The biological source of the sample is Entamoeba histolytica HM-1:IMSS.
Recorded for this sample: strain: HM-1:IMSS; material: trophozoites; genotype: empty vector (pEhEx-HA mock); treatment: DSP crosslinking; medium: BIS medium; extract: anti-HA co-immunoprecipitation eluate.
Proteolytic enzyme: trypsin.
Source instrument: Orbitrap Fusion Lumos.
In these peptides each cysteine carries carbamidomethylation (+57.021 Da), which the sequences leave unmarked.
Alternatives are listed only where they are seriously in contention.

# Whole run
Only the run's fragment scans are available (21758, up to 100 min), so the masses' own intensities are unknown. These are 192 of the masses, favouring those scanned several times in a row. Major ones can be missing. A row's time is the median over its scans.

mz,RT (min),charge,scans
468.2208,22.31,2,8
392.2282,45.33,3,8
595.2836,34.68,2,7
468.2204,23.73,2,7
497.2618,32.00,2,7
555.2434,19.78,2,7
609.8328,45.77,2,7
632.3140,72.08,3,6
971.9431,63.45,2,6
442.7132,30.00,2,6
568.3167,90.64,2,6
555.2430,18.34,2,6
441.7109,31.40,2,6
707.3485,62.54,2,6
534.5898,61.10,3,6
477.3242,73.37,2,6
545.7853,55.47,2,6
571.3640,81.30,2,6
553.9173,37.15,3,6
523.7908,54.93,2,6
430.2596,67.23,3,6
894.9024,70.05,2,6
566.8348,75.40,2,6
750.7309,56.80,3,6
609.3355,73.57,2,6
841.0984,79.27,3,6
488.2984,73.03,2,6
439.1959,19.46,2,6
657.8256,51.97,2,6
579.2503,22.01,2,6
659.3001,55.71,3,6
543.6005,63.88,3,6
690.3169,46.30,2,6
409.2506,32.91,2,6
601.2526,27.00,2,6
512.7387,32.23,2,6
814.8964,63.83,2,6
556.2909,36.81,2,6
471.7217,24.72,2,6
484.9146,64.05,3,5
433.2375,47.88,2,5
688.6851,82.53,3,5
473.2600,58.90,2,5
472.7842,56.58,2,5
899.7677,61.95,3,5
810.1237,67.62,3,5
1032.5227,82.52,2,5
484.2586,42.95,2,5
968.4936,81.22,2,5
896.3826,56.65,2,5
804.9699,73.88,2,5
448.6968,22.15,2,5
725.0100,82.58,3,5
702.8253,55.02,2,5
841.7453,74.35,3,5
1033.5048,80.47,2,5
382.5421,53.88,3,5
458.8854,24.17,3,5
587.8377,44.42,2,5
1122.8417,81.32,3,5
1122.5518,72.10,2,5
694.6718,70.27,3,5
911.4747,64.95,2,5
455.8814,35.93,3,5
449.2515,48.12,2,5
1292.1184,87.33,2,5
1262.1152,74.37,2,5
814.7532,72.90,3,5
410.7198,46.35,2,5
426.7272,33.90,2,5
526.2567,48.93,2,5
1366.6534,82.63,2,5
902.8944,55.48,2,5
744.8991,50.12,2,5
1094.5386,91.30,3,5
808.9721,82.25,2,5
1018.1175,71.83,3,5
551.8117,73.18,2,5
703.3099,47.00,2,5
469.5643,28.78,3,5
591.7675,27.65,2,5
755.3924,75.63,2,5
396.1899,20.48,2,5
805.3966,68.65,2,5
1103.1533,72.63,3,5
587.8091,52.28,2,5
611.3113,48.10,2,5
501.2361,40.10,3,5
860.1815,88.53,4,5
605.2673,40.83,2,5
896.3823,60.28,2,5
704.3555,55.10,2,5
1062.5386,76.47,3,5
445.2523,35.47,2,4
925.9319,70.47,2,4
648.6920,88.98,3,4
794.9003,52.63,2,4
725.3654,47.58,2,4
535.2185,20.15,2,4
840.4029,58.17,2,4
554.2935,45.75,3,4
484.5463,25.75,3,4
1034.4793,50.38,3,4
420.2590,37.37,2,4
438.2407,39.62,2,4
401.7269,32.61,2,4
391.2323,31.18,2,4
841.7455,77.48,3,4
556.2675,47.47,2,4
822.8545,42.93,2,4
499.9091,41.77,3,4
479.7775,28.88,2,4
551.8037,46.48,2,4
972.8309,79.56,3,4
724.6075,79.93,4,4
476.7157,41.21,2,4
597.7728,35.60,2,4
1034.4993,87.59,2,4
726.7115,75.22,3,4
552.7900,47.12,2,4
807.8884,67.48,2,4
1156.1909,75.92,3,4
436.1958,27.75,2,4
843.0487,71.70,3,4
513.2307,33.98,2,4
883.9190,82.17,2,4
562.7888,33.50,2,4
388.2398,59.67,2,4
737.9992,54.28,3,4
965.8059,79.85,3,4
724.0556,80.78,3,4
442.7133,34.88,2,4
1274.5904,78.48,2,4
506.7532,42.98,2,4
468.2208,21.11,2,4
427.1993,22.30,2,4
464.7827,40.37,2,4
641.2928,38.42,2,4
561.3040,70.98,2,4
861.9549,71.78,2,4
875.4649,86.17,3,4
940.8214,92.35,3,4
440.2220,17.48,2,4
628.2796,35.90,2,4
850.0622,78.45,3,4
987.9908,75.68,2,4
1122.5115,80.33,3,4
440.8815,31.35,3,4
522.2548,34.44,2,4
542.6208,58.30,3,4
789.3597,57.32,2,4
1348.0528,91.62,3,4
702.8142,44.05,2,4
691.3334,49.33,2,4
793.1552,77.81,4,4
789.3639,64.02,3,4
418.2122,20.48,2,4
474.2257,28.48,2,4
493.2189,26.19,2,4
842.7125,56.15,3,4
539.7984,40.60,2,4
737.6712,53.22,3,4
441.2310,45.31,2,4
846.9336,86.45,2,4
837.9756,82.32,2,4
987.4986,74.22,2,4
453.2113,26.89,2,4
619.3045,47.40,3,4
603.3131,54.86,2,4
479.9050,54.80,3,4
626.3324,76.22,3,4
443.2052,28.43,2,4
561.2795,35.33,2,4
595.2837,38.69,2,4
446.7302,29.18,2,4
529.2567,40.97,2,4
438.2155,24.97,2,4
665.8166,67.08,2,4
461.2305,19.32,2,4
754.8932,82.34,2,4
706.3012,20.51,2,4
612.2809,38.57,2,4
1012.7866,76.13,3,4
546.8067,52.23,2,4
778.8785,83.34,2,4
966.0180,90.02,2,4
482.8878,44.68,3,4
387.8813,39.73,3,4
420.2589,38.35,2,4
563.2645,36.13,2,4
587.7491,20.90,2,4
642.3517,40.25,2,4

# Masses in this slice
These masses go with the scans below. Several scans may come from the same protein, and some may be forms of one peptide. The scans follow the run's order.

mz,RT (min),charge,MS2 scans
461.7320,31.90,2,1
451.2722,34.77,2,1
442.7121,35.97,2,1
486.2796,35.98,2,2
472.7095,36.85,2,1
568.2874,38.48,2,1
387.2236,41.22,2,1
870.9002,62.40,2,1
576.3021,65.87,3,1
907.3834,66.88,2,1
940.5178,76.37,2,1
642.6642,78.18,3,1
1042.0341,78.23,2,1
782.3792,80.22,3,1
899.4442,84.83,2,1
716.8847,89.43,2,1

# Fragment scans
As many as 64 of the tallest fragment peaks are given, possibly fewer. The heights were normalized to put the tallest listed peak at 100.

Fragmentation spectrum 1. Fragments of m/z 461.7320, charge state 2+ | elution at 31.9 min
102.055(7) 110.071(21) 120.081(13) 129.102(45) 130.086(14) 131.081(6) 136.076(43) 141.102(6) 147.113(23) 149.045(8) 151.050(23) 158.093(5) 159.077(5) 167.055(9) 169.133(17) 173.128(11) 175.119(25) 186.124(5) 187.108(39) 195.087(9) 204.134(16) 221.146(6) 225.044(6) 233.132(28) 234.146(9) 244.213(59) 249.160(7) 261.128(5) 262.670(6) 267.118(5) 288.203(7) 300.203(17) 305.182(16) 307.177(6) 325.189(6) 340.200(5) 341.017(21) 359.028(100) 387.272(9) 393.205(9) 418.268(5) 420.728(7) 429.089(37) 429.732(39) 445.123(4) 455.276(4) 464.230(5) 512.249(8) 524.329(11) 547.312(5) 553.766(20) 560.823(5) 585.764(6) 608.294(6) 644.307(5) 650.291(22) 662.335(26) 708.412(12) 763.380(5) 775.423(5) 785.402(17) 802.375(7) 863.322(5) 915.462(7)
Putative peptide: M[Oxidation]IDEITGK
ID confidence: very strong, 99%
Protein: DEAD/DEAH box helicase, putative (EHI_125170, C4M620)
Peak identities: 147.113 -> y1; 204.134 -> y2; 305.182 -> y3; 418.268 -> y4; 547.312 -> y5; 662.335 -> y6; 775.423 -> y7; 261.128 -> b2; 129.102 -> y1-H2O; 130.086 -> y1-NH3; 186.124 -> y2-H2O; 187.108 -> y2-NH3; 233.132 -> a2; 429.732 -> precursor-CH4SO 2+; 102.055 -> imm(E)

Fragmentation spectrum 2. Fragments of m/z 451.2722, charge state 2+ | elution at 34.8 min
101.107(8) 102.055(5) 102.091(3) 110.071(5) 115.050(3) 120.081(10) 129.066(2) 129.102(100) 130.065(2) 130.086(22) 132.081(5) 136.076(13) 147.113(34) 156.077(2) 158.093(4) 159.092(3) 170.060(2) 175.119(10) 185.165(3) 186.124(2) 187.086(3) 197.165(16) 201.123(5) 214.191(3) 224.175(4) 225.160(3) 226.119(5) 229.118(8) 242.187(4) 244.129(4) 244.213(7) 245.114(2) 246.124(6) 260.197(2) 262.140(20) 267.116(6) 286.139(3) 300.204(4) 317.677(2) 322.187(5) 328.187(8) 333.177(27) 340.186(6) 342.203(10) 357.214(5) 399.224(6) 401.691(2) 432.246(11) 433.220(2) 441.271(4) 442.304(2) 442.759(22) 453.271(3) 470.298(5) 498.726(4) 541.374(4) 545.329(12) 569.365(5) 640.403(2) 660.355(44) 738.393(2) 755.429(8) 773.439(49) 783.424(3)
Putative peptide: KLDLVADK
ID confidence: very strong, 99%
Protein: Eukaryotic translation elongation factor 1 gamma, putative (EHI_119540, C4M7Y2)
Peak identities: 147.113 -> y1; 262.140 -> y2; 333.177 -> y3; 432.246 -> y4; 545.329 -> y5; 660.355 -> y6; 773.439 -> y7; 242.187 -> b2; 357.214 -> b3; 470.298 -> b4; 569.365 -> b5; 640.403 -> b6; 755.429 -> b7; 129.102 -> y1-H2O; 130.086 -> y1-NH3; 244.129 -> y2-H2O; 245.114 -> y2-NH3; 224.175 -> b2-H2O; 225.160 -> b2-NH3; 340.186 -> b3-NH3; 453.271 -> b4-NH3; 101.107 -> a1; 214.191 -> a2; 442.304 -> a4; 541.374 -> a5; 442.759 -> precursor-NH3 2+; 201.123 -> int LD-CO; 229.118 -> int LD; 286.139 -> int VAD; 328.187 -> int DLV; 342.203 -> int LDL; 399.224 -> int DLVA; 441.271 -> int LDLV

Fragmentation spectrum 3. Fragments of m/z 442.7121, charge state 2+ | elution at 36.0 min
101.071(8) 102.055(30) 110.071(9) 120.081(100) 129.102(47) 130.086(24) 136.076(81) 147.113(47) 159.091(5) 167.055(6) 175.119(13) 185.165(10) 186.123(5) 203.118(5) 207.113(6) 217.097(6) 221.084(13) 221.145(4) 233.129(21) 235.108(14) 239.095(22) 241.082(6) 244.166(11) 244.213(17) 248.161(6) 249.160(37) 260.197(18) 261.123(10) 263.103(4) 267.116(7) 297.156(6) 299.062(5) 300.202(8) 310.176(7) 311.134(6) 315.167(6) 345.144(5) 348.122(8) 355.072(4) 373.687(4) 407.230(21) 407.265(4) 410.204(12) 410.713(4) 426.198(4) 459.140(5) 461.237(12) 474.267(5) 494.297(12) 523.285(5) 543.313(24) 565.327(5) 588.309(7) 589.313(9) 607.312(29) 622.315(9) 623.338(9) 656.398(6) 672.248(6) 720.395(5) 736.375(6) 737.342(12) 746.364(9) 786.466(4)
Putative peptide: FDTNPYK
ID confidence: very strong, 98%
Protein: DEAD/DEAH box helicase, putative (EHI_125170, C4M620)
Peak identities: 147.113 -> y1; 310.176 -> y2; 407.230 -> y3; 622.315 -> y5; 737.342 -> y6; 263.103 -> b2; 129.102 -> y1-H2O; 130.086 -> y1-NH3; 235.108 -> a2; 120.081 -> imm(F); 136.076 -> imm(Y)
Likely also present: KGEEQEESFIK, 3+, precursor 441.89. Ions: 186.123 -> b2; 260.197 -> y2; 315.167 -> b3; 407.265 -> y3; 494.297 -> y4; 623.338 -> y5

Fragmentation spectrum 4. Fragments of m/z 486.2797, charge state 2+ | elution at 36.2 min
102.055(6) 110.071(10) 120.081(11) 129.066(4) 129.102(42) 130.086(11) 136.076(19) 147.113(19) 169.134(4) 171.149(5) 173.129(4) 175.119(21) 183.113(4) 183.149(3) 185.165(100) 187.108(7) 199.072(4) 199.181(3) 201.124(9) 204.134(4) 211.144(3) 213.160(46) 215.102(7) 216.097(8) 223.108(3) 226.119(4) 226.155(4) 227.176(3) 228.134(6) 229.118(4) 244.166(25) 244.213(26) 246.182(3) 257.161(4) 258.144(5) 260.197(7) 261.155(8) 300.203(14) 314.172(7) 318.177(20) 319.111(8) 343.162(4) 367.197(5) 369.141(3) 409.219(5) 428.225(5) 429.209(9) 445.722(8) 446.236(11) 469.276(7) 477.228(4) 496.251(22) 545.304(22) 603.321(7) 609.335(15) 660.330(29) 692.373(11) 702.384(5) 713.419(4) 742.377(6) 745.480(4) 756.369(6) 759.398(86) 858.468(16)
Putative peptide: IVVDVQGNK
ID confidence: very strong, 99%
Protein: Ras guanine nucleotide exchange factor glfB-like C-terminal domain-containing protein (EHI_007990, C4LYD6)
Peak identities: 147.113 -> y1; 261.155 -> y2; 318.177 -> y3; 446.236 -> y4; 545.304 -> y5; 660.330 -> y6; 759.398 -> y7; 858.468 -> y8; 213.160 -> b2; 129.102 -> y1-H2O; 130.086 -> y1-NH3; 428.225 -> y4-H2O; 429.209 -> y4-NH3; 742.377 -> y7-NH3; 185.165 -> a2; 187.108 -> int VD-CO; 215.102 -> int VD; 228.134 -> int VQ; 314.172 -> int VVD; 343.162 -> int DVQ

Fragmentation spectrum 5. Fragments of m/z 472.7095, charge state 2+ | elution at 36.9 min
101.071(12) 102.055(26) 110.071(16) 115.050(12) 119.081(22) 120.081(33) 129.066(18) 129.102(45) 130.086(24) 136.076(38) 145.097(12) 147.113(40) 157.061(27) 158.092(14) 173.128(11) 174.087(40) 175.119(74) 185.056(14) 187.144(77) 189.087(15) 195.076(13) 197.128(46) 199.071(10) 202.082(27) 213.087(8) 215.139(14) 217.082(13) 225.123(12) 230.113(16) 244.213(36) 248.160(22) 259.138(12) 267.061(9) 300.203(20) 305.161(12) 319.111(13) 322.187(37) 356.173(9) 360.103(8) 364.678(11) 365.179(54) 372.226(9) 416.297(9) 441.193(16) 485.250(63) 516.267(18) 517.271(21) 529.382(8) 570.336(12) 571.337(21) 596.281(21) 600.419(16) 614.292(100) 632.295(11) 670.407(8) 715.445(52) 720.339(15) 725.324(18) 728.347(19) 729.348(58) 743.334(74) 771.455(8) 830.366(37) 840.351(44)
Putative peptide: NSEEYFR
ID confidence: very strong, 99%
Protein: Ras guanine nucleotide exchange factor glfB-like C-terminal domain-containing protein (EHI_007990, C4LYD6)
Peak identities: 175.119 -> y1; 322.187 -> y2; 485.250 -> y3; 614.292 -> y4; 743.334 -> y5; 830.366 -> y6; 202.082 -> b2; 158.092 -> y1-NH3; 305.161 -> y2-NH3; 596.281 -> y4-H2O; 725.324 -> y5-H2O; 185.056 -> b2-NH3; 174.087 -> a2; 102.055 -> imm(E); 120.081 -> imm(F); 136.076 -> imm(Y)

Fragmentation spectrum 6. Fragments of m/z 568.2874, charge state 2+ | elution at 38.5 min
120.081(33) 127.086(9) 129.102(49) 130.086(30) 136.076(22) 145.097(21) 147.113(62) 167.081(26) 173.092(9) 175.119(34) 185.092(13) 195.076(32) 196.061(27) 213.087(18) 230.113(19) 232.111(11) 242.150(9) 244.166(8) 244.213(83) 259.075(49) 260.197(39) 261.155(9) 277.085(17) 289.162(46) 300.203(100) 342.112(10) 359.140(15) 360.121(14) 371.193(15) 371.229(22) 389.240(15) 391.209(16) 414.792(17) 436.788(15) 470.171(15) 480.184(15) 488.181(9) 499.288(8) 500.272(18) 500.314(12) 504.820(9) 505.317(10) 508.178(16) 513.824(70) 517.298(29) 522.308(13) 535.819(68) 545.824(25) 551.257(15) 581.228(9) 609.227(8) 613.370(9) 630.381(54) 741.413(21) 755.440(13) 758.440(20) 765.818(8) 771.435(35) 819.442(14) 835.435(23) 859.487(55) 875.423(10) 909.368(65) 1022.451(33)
Putative peptide: EM[Oxidation]TQLQELK
ID confidence: very strong, 99%
Protein: Ras guanine nucleotide exchange factor glfB-like C-terminal domain-containing protein (EHI_007990, C4LYD6)
Peak identities: 147.113 -> y1; 260.197 -> y2; 389.240 -> y3; 517.298 -> y4; 630.381 -> y5; 758.440 -> y6; 859.487 -> y7; 277.085 -> b2; 129.102 -> y1-H2O; 130.086 -> y1-NH3; 371.229 -> y3-H2O; 499.288 -> y4-H2O; 500.272 -> y4-NH3; 741.413 -> y6-NH3; 213.087 -> b2-CH4SO; 259.075 -> b2-H2O; 360.121 -> b3-H2O; 488.181 -> b4-H2O; 371.193 -> int LQE

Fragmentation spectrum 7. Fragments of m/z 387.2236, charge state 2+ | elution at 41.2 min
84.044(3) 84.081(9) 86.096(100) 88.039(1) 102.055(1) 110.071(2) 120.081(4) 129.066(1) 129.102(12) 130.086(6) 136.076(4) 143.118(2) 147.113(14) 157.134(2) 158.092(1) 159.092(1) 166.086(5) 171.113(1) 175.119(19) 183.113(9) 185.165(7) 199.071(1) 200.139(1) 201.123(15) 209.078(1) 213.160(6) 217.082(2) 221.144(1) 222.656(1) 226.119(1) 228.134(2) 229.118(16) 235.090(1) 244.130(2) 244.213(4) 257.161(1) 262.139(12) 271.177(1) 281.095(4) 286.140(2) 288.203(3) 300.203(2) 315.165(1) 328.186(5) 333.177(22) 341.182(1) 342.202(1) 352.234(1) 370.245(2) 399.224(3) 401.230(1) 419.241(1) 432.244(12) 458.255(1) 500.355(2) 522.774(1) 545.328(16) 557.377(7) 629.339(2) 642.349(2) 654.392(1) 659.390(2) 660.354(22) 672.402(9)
Against scan 2, the neutral mass is about 128.10 Da lighter. Shared peaks include that scan's y1, y2, y3, y4, y5 and y6. Moved by the same mass: scan 2's b3 to 229.118 (b2 here), b4 to 342.202 (b3 here).
Putative peptide: LDLVADK
ID confidence: strong, 95%
Protein: Eukaryotic translation elongation factor 1 gamma, putative (EHI_119540, C4M7Y2)
Peak identities: 147.113 -> y1; 262.139 -> y2; 333.177 -> y3; 432.244 -> y4; 545.328 -> y5; 660.354 -> y6; 229.118 -> b2; 342.202 -> b3; 129.102 -> y1-H2O; 130.086 -> y1-NH3; 244.130 -> y2-H2O; 315.165 -> y3-H2O; 642.349 -> y6-H2O; 201.123 -> a2; 143.118 -> int VA-CO; 171.113 -> int VA; 185.165 -> int LV-CO; 213.160 -> int LV; 286.140 -> int VAD; 328.186 -> int DLV; 399.224 -> int DLVA; 84.081 -> imm(K-NH3); 86.096 -> imm(L/I); 88.039 -> imm(D)

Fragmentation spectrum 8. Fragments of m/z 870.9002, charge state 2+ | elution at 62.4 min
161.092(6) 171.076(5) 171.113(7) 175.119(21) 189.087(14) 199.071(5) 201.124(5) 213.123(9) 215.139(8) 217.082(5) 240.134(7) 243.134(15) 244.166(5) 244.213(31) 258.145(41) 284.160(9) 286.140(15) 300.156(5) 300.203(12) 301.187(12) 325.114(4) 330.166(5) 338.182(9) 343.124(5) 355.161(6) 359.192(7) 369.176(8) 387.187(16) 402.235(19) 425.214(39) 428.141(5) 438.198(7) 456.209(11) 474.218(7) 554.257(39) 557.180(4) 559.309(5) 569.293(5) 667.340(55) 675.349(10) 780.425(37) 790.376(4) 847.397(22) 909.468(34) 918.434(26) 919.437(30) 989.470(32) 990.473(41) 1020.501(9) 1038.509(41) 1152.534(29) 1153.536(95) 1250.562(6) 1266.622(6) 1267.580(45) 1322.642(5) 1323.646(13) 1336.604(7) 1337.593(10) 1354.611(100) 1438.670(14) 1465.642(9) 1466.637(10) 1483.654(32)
Putative peptide: SGLESNDEEILESYR
ID confidence: very strong, 99%
Protein: Isopentenyl-diphosphate delta-isomerase, putative (EHI_194410, C4LZV4)
Peak identities: 175.119 -> y1; 338.182 -> y2; 425.214 -> y3; 554.257 -> y4; 667.340 -> y5; 780.425 -> y6; 909.468 -> y7; 1038.509 -> y8; 1153.536 -> y9; 1267.580 -> y10; 1354.611 -> y11; 1483.654 -> y12; 258.145 -> b3; 387.187 -> b4; 474.218 -> b5; 1020.501 -> y8-H2O; 1250.562 -> y10-NH3; 1336.604 -> y11-H2O; 1337.593 -> y11-NH3; 1465.642 -> y12-H2O; 1466.637 -> y12-NH3; 240.134 -> b3-H2O; 369.176 -> b4-H2O; 456.209 -> b5-H2O; 359.192 -> a4; 171.113 -> int GL; 189.087 -> int ES-CO; 199.071 -> int ES-H2O; 215.139 -> int LE-CO; 217.082 -> int ES; 243.134 -> int LE; 300.156 -> int GLE; 330.166 -> int LES

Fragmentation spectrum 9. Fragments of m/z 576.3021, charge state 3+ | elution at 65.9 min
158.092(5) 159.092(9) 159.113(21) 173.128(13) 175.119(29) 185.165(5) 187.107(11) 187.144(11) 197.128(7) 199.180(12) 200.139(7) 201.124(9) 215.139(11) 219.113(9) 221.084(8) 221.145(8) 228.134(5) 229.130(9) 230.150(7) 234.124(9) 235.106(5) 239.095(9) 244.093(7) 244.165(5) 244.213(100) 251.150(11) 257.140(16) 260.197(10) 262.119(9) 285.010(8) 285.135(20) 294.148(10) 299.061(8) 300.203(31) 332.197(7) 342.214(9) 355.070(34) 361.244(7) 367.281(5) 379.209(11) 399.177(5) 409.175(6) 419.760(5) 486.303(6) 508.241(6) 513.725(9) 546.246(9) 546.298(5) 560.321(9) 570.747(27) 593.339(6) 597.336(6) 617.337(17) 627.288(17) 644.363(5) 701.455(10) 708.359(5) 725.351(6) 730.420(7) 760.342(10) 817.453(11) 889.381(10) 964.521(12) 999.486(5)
Putative peptide: HFNFVDEHNLLTLK
ID confidence: very strong, 99%
Protein: DEAD/DEAH box helicase, putative (EHI_125170, C4M620)
Peak identities: 260.197 -> y2; 361.244 -> y3; 701.455 -> y6; 419.760 -> y7 2+; 285.135 -> b2; 399.177 -> b3; 546.246 -> b4; 760.342 -> b6; 889.381 -> b7; 513.725 -> b8 2+; 570.747 -> b9 2+; 627.288 -> b10 2+; 725.351 -> b12-H2O 2+; 257.140 -> a2

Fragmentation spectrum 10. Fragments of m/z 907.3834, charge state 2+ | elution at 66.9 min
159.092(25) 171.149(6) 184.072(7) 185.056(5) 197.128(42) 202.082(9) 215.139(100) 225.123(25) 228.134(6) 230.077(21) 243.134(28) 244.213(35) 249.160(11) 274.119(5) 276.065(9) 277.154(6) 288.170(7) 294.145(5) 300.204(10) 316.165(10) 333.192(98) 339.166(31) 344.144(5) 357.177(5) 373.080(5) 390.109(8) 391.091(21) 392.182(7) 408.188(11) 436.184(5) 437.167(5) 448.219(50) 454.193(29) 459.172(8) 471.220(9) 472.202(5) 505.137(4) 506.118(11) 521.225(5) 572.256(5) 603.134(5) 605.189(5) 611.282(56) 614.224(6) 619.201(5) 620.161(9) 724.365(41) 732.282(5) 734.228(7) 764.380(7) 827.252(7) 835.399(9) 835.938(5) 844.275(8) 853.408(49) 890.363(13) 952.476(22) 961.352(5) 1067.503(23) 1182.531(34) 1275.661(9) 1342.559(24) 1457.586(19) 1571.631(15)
Putative peptide: ELNDCDDVELYDWK
ID confidence: very strong, 99%
Protein: Eukaryotic translation elongation factor 1 gamma, putative (EHI_119540, C4M7Y2)
Peak identities: 333.192 -> y2; 448.219 -> y3; 611.282 -> y4; 724.365 -> y5; 853.408 -> y6; 952.476 -> y7; 1067.503 -> y8; 1182.531 -> y9; 1342.559 -> y10; 1457.586 -> y11; 1571.631 -> y12; 243.134 -> b2; 357.177 -> b3; 472.202 -> b4; 961.352 -> b8; 316.165 -> y2-NH3; 835.399 -> y6-H2O; 225.123 -> b2-H2O; 339.166 -> b3-H2O; 454.193 -> b4-H2O; 614.224 -> b5-H2O; 844.275 -> b7-H2O; 215.139 -> a2; 202.082 -> int ND-CO; 228.134 -> int LN; 230.077 -> int ND; 249.160 -> int LY-CO; 276.065 -> int DC; 277.154 -> int LY; 344.144 -> int DVE; 390.109 -> int NDC; 391.091 -> int DCD; 392.182 -> int LYD; 459.172 -> int DDVE; 505.137 -> int NDCD; 506.118 -> int DCDD; 521.225 -> int ELYD; 159.092 -> imm(W)

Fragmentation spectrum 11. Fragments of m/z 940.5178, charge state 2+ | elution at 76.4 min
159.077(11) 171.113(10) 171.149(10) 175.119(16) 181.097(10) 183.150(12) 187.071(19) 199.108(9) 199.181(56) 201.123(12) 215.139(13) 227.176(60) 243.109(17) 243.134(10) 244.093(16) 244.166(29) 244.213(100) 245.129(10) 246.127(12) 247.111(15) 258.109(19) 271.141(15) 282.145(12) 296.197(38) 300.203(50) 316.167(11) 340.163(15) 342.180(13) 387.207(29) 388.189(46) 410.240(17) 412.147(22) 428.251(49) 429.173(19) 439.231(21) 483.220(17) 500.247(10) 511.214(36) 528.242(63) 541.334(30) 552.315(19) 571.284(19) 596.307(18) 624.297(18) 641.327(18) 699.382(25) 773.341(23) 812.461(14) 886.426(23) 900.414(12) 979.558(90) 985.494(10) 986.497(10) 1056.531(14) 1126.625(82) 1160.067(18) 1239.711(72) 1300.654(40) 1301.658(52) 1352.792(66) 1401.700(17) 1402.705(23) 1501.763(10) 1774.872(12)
Putative peptide: DAAGNVIIFPNQVLPSPK
ID confidence: very strong, 99%
Protein: DEAD/DEAH box helicase, putative (EHI_125170, C4M620)
Peak identities: 244.166 -> y2; 428.251 -> y4; 541.334 -> y5; 979.558 -> y9; 1126.625 -> y10; 1239.711 -> y11; 1352.792 -> y12; 187.071 -> b2; 258.109 -> b3; 429.173 -> b5; 528.242 -> b6; 641.327 -> b7; 410.240 -> y4-H2O; 412.147 -> b5-NH3; 511.214 -> b6-NH3; 624.297 -> b7-NH3; 159.077 -> a2; 500.247 -> a6; 243.109 -> int AGN; 271.141 -> int GNV; 282.145 -> int PSP; 340.163 -> int PNQ; 342.180 -> int NQV; 439.231 -> int PNQV; 552.315 -> int PNQVL

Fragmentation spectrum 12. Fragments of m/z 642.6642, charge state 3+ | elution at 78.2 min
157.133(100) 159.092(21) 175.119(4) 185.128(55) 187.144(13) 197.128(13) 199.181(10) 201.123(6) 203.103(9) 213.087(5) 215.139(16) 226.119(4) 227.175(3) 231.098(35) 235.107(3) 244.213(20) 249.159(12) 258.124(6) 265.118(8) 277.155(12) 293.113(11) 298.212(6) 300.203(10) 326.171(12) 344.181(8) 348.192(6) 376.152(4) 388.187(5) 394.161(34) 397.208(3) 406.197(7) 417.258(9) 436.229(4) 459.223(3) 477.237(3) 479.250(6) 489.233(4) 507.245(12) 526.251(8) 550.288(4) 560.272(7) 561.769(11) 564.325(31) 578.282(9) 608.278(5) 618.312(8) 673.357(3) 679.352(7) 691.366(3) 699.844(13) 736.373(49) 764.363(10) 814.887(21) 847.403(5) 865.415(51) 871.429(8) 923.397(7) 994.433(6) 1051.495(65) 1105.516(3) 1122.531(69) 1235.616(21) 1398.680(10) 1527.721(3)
Putative peptide: ALITEYLAWEGDFGGRK
ID confidence: very strong, 99%
Protein: Eukaryotic translation elongation factor 1 gamma, putative (EHI_119540, C4M7Y2)
Peak identities: 417.258 -> y4; 564.325 -> y5; 679.352 -> y6; 736.373 -> y7; 865.415 -> y8; 1051.495 -> y9; 526.251 -> y9 2+; 1122.531 -> y10; 561.769 -> y10 2+; 1235.616 -> y11; 618.312 -> y11 2+; 1398.680 -> y12; 699.844 -> y12 2+; 1527.721 -> y13; 764.363 -> y13 2+; 814.887 -> y14 2+; 871.429 -> y15 2+; 185.128 -> b2; 298.212 -> b3; 691.366 -> b6; 847.403 -> y8-H2O; 1105.516 -> y10-NH3; 673.357 -> b6-H2O; 157.133 -> a2; 187.144 -> int IT-CO; 197.128 -> int IT-H2O; 199.181 -> int LI-CO; 203.103 -> int TE-CO; 213.087 -> int TE-H2O; 215.139 -> int IT; 227.175 -> int LI; 231.098 -> int TE; 249.159 -> int YL-CO; 258.124 -> int AW; 265.118 -> int EY-CO; 277.155 -> int YL; 293.113 -> int EY; 326.171 -> int ITE-H2O; 344.181 -> int ITE; 348.192 -> int YLA; 376.152 -> int TEY-H2O; 388.187 -> int EYL-H2O; 394.161 -> int TEY; 406.197 -> int EYL; 477.237 -> int EYLA; 507.245 -> int ITEY; 159.092 -> imm(W)

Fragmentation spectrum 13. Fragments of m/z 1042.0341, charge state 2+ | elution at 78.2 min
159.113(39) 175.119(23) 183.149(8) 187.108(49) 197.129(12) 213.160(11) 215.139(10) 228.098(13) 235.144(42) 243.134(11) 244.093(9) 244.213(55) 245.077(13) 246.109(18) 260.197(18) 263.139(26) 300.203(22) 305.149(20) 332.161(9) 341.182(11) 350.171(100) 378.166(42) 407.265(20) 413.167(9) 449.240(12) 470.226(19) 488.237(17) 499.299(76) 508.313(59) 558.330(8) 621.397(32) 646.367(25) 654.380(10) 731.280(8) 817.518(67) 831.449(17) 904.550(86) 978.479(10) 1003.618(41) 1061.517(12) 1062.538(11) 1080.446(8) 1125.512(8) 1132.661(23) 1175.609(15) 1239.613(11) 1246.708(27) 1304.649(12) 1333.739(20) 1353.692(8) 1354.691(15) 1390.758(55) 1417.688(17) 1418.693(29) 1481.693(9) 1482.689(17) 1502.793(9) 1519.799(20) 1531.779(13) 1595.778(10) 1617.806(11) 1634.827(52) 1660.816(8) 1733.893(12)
Putative peptide: SVYVDEGSNEVSPVITFLK
ID confidence: very strong, 99%
Protein: Ras guanine nucleotide exchange factor glfB-like C-terminal domain-containing protein (EHI_007990, C4LYD6)
Peak identities: 260.197 -> y2; 407.265 -> y3; 508.313 -> y4; 621.397 -> y5; 817.518 -> y7; 904.550 -> y8; 1003.618 -> y9; 1132.661 -> y10; 1246.708 -> y11; 1333.739 -> y12; 1390.758 -> y13; 1519.799 -> y14; 1634.827 -> y15; 1733.893 -> y16; 187.108 -> b2; 350.171 -> b3; 449.240 -> b4; 1080.446 -> b10; 1617.806 -> y15-NH3; 332.161 -> b3-H2O; 159.113 -> a2; 197.129 -> int PV; 213.160 -> int VI; 215.139 -> int IT; 235.144 -> int VY-CO; 244.093 -> int NE; 245.077 -> int DE; 263.139 -> int VY; 378.166 -> int YVD; 558.330 -> int PVITF
Likely also present: SGTLEINELM[Oxidation]M[Oxidation]GQFPGGIR, 2+, precursor 1041.50. Ions: 175.119 -> y1; 246.109 -> b3; 488.237 -> b5; 499.299 -> y5; 646.367 -> y6; 831.449 -> y8; 978.479 -> y9; 1125.512 -> y10; 1481.693 -> y13

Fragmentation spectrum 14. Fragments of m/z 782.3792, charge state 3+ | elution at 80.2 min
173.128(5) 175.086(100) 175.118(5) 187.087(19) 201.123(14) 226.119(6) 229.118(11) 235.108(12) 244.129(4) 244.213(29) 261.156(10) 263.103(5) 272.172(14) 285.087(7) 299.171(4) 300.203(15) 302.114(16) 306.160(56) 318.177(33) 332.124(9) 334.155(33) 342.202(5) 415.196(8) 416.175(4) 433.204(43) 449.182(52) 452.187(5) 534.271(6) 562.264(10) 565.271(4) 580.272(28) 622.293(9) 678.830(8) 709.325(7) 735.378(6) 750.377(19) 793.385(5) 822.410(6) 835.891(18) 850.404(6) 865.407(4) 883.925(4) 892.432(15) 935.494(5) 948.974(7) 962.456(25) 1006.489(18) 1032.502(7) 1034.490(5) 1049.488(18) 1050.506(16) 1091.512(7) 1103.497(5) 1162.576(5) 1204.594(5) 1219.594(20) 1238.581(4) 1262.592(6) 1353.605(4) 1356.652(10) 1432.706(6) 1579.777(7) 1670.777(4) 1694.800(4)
Putative peptide: FWDIIGQEHGLSPDGIFNGNK at M+1
ID confidence: very weak, 20%
Other contenders: FDGKENRFLLPGEYTQM[Oxidation]AGR [very weak, 15%]
The fragments do not clearly separate these candidates.
Protein: Tubulin beta chain (EHI_049920, C4LUJ0), if the peptide is right
Peak identities (best match): 261.156 -> y2; 318.177 -> y3; 334.155 -> b2; 449.182 -> b3; 562.264 -> b4; 244.129 -> y2-NH3; 415.196 -> y4-NH3; 306.160 -> a2; 534.271 -> a4; 299.171 -> int IGQ; 342.202 -> int DII; 452.187 -> int GQEH

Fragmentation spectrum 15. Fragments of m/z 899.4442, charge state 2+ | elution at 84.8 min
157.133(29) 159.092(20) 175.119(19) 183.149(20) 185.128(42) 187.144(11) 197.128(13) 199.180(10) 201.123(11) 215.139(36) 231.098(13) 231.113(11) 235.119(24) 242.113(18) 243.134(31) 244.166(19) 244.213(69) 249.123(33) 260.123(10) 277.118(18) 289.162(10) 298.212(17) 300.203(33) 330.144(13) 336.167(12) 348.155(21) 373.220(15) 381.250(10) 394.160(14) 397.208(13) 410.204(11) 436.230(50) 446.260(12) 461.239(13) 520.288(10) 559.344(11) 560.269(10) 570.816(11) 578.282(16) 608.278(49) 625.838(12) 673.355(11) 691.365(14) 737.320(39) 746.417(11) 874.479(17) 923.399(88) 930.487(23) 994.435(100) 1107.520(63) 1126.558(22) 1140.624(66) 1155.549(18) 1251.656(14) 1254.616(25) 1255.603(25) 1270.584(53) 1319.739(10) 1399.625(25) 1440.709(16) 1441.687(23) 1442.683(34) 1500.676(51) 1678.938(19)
Relative to scan 12, the neutral mass is about 128.10 Da lighter. Shared peaks include that scan's b2, b3 and b6. Shifted by that mass: scan 12's y4 to 289.162 (y3 here), y5 to 436.230 (y4 here), y7 to 608.278 (y6 here), y8 to 737.320 (y7 here), y9 to 923.399 (y8 here).
Putative peptide: ALITEYLAWEGDFGGR
ID confidence: very strong, 99%
Protein: Eukaryotic translation elongation factor 1 gamma, putative (EHI_119540, C4M7Y2)
Peak identities: 175.119 -> y1; 289.162 -> y3; 436.230 -> y4; 608.278 -> y6; 737.320 -> y7; 923.399 -> y8; 994.435 -> y9; 1107.520 -> y10; 1270.584 -> y11; 1399.625 -> y12; 1500.676 -> y13; 185.128 -> b2; 298.212 -> b3; 691.365 -> b6; 381.250 -> b4-H2O; 673.355 -> b6-H2O; 157.133 -> a2; 187.144 -> int IT-CO; 197.128 -> int IT-H2O; 215.139 -> int IT; 231.098 -> int TE; 394.160 -> int TEY; 159.092 -> imm(W)

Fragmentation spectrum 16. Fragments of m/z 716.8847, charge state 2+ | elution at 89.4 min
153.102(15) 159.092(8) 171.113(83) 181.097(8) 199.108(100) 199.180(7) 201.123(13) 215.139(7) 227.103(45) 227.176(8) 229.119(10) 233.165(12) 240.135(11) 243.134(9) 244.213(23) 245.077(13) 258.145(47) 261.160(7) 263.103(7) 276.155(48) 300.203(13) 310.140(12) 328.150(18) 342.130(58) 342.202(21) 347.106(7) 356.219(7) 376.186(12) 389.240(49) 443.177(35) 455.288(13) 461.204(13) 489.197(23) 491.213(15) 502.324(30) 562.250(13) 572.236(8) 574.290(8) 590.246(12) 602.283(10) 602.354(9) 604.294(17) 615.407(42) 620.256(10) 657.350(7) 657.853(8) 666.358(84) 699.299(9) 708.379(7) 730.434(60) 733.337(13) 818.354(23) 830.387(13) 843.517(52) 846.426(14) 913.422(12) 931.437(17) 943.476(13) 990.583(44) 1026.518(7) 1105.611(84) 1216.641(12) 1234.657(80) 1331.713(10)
Putative peptide: TPEDFIDLLLEK
ID confidence: very strong, 99%
Protein: Centromeric protein E, putative (EHI_183120, C4LV85)
Peak identities: 276.155 -> y2; 389.240 -> y3; 502.324 -> y4; 615.407 -> y5; 730.434 -> y6; 843.517 -> y7; 990.583 -> y8; 1105.611 -> y9; 1234.657 -> y10; 1331.713 -> y11; 666.358 -> y11 2+; 199.108 -> b2; 328.150 -> b3; 443.177 -> b4; 590.246 -> b5; 818.354 -> b7; 931.437 -> b8; 258.145 -> y2-H2O; 1216.641 -> y10-H2O; 657.350 -> y11-H2O 2+; 181.097 -> b2-H2O; 310.140 -> b3-H2O; 572.236 -> b5-H2O; 913.422 -> b8-H2O; 1026.518 -> b9-H2O; 171.113 -> a2; 562.250 -> a5; 199.180 -> int LL-CO; 201.123 -> int ID-CO; 215.139 -> int LE-CO; 227.103 -> int PE; 227.176 -> int LL; 229.119 -> int ID; 233.165 -> int FI-CO; 243.134 -> int LE; 245.077 -> int ED; 261.160 -> int FI; 263.103 -> int DF; 342.130 -> int PED; 342.202 -> int IDL; 356.219 -> int LLE; 376.186 -> int DFI; 455.288 -> int IDLL; 489.197 -> int PEDF; 491.213 -> int DFID; 602.283 -> int PEDFI; 657.853 -> y11-H2O 2+ iso1

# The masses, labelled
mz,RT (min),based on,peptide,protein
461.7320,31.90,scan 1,M[Oxidation]IDEITGK,"DEAD/DEAH box helicase, putative (C4M620)"
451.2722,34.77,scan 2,KLDLVADK,"Eukaryotic translation elongation factor 1 gamma, putative (C4M7Y2)"
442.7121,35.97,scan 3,FDTNPYK,"DEAD/DEAH box helicase, putative (C4M620)"
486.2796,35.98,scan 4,IVVDVQGNK,Ras guanine nucleotide exchange factor glfB-like C-terminal domain-containing protein (C4LYD6)
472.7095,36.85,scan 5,NSEEYFR,Ras guanine nucleotide exchange factor glfB-like C-terminal domain-containing protein (C4LYD6)
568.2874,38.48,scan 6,EM[Oxidation]TQLQELK,Ras guanine nucleotide exchange factor glfB-like C-terminal domain-containing protein (C4LYD6)
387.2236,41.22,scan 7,LDLVADK,"Eukaryotic translation elongation factor 1 gamma, putative (C4M7Y2)"
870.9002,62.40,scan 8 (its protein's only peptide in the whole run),SGLESNDEEILESYR,"Isopentenyl-diphosphate delta-isomerase, putative (C4LZV4) (rests on one peptide)"
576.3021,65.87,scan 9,HFNFVDEHNLLTLK,"DEAD/DEAH box helicase, putative (C4M620)"
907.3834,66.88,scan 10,ELNDCDDVELYDWK,"Eukaryotic translation elongation factor 1 gamma, putative (C4M7Y2)"
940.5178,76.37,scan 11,DAAGNVIIFPNQVLPSPK,"DEAD/DEAH box helicase, putative (C4M620)"
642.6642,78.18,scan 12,ALITEYLAWEGDFGGRK,"Eukaryotic translation elongation factor 1 gamma, putative (C4M7Y2)"
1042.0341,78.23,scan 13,SVYVDEGSNEVSPVITFLK,Ras guanine nucleotide exchange factor glfB-like C-terminal domain-containing protein (C4LYD6)
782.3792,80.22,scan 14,FWDIIGQEHGLSPDGIFNGNK at M+1 (only a guess),"Tubulin beta chain (C4LUJ0), if the peptide is right"
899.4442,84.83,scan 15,ALITEYLAWEGDFGGR,"Eukaryotic translation elongation factor 1 gamma, putative (C4M7Y2)"
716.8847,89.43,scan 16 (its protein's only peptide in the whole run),TPEDFIDLLLEK,"Centromeric protein E, putative (C4LV85) (rests on one peptide)"

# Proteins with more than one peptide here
- Scans 1, 3, 9 and 11: 4 peptides of DEAD/DEAH box helicase, putative (EHI_125170, C4M620). These scans cover residues 352-358, 469-486, 748-755 and 776-789 of its 1062 residues.
- Scans 2, 7, 10, 12 and 15: 5 peptides of Eukaryotic translation elongation factor 1 gamma, putative (EHI_119540, C4M7Y2). These scans cover residues 110-148 of its 156 residues.
- Scans 4, 5, 6 and 13: 4 peptides of Ras guanine nucleotide exchange factor glfB-like C-terminal domain-containing protein (EHI_007990, C4LYD6). These scans cover residues 148-156, 208-226, 282-288 and 300-308 of its 353 residues.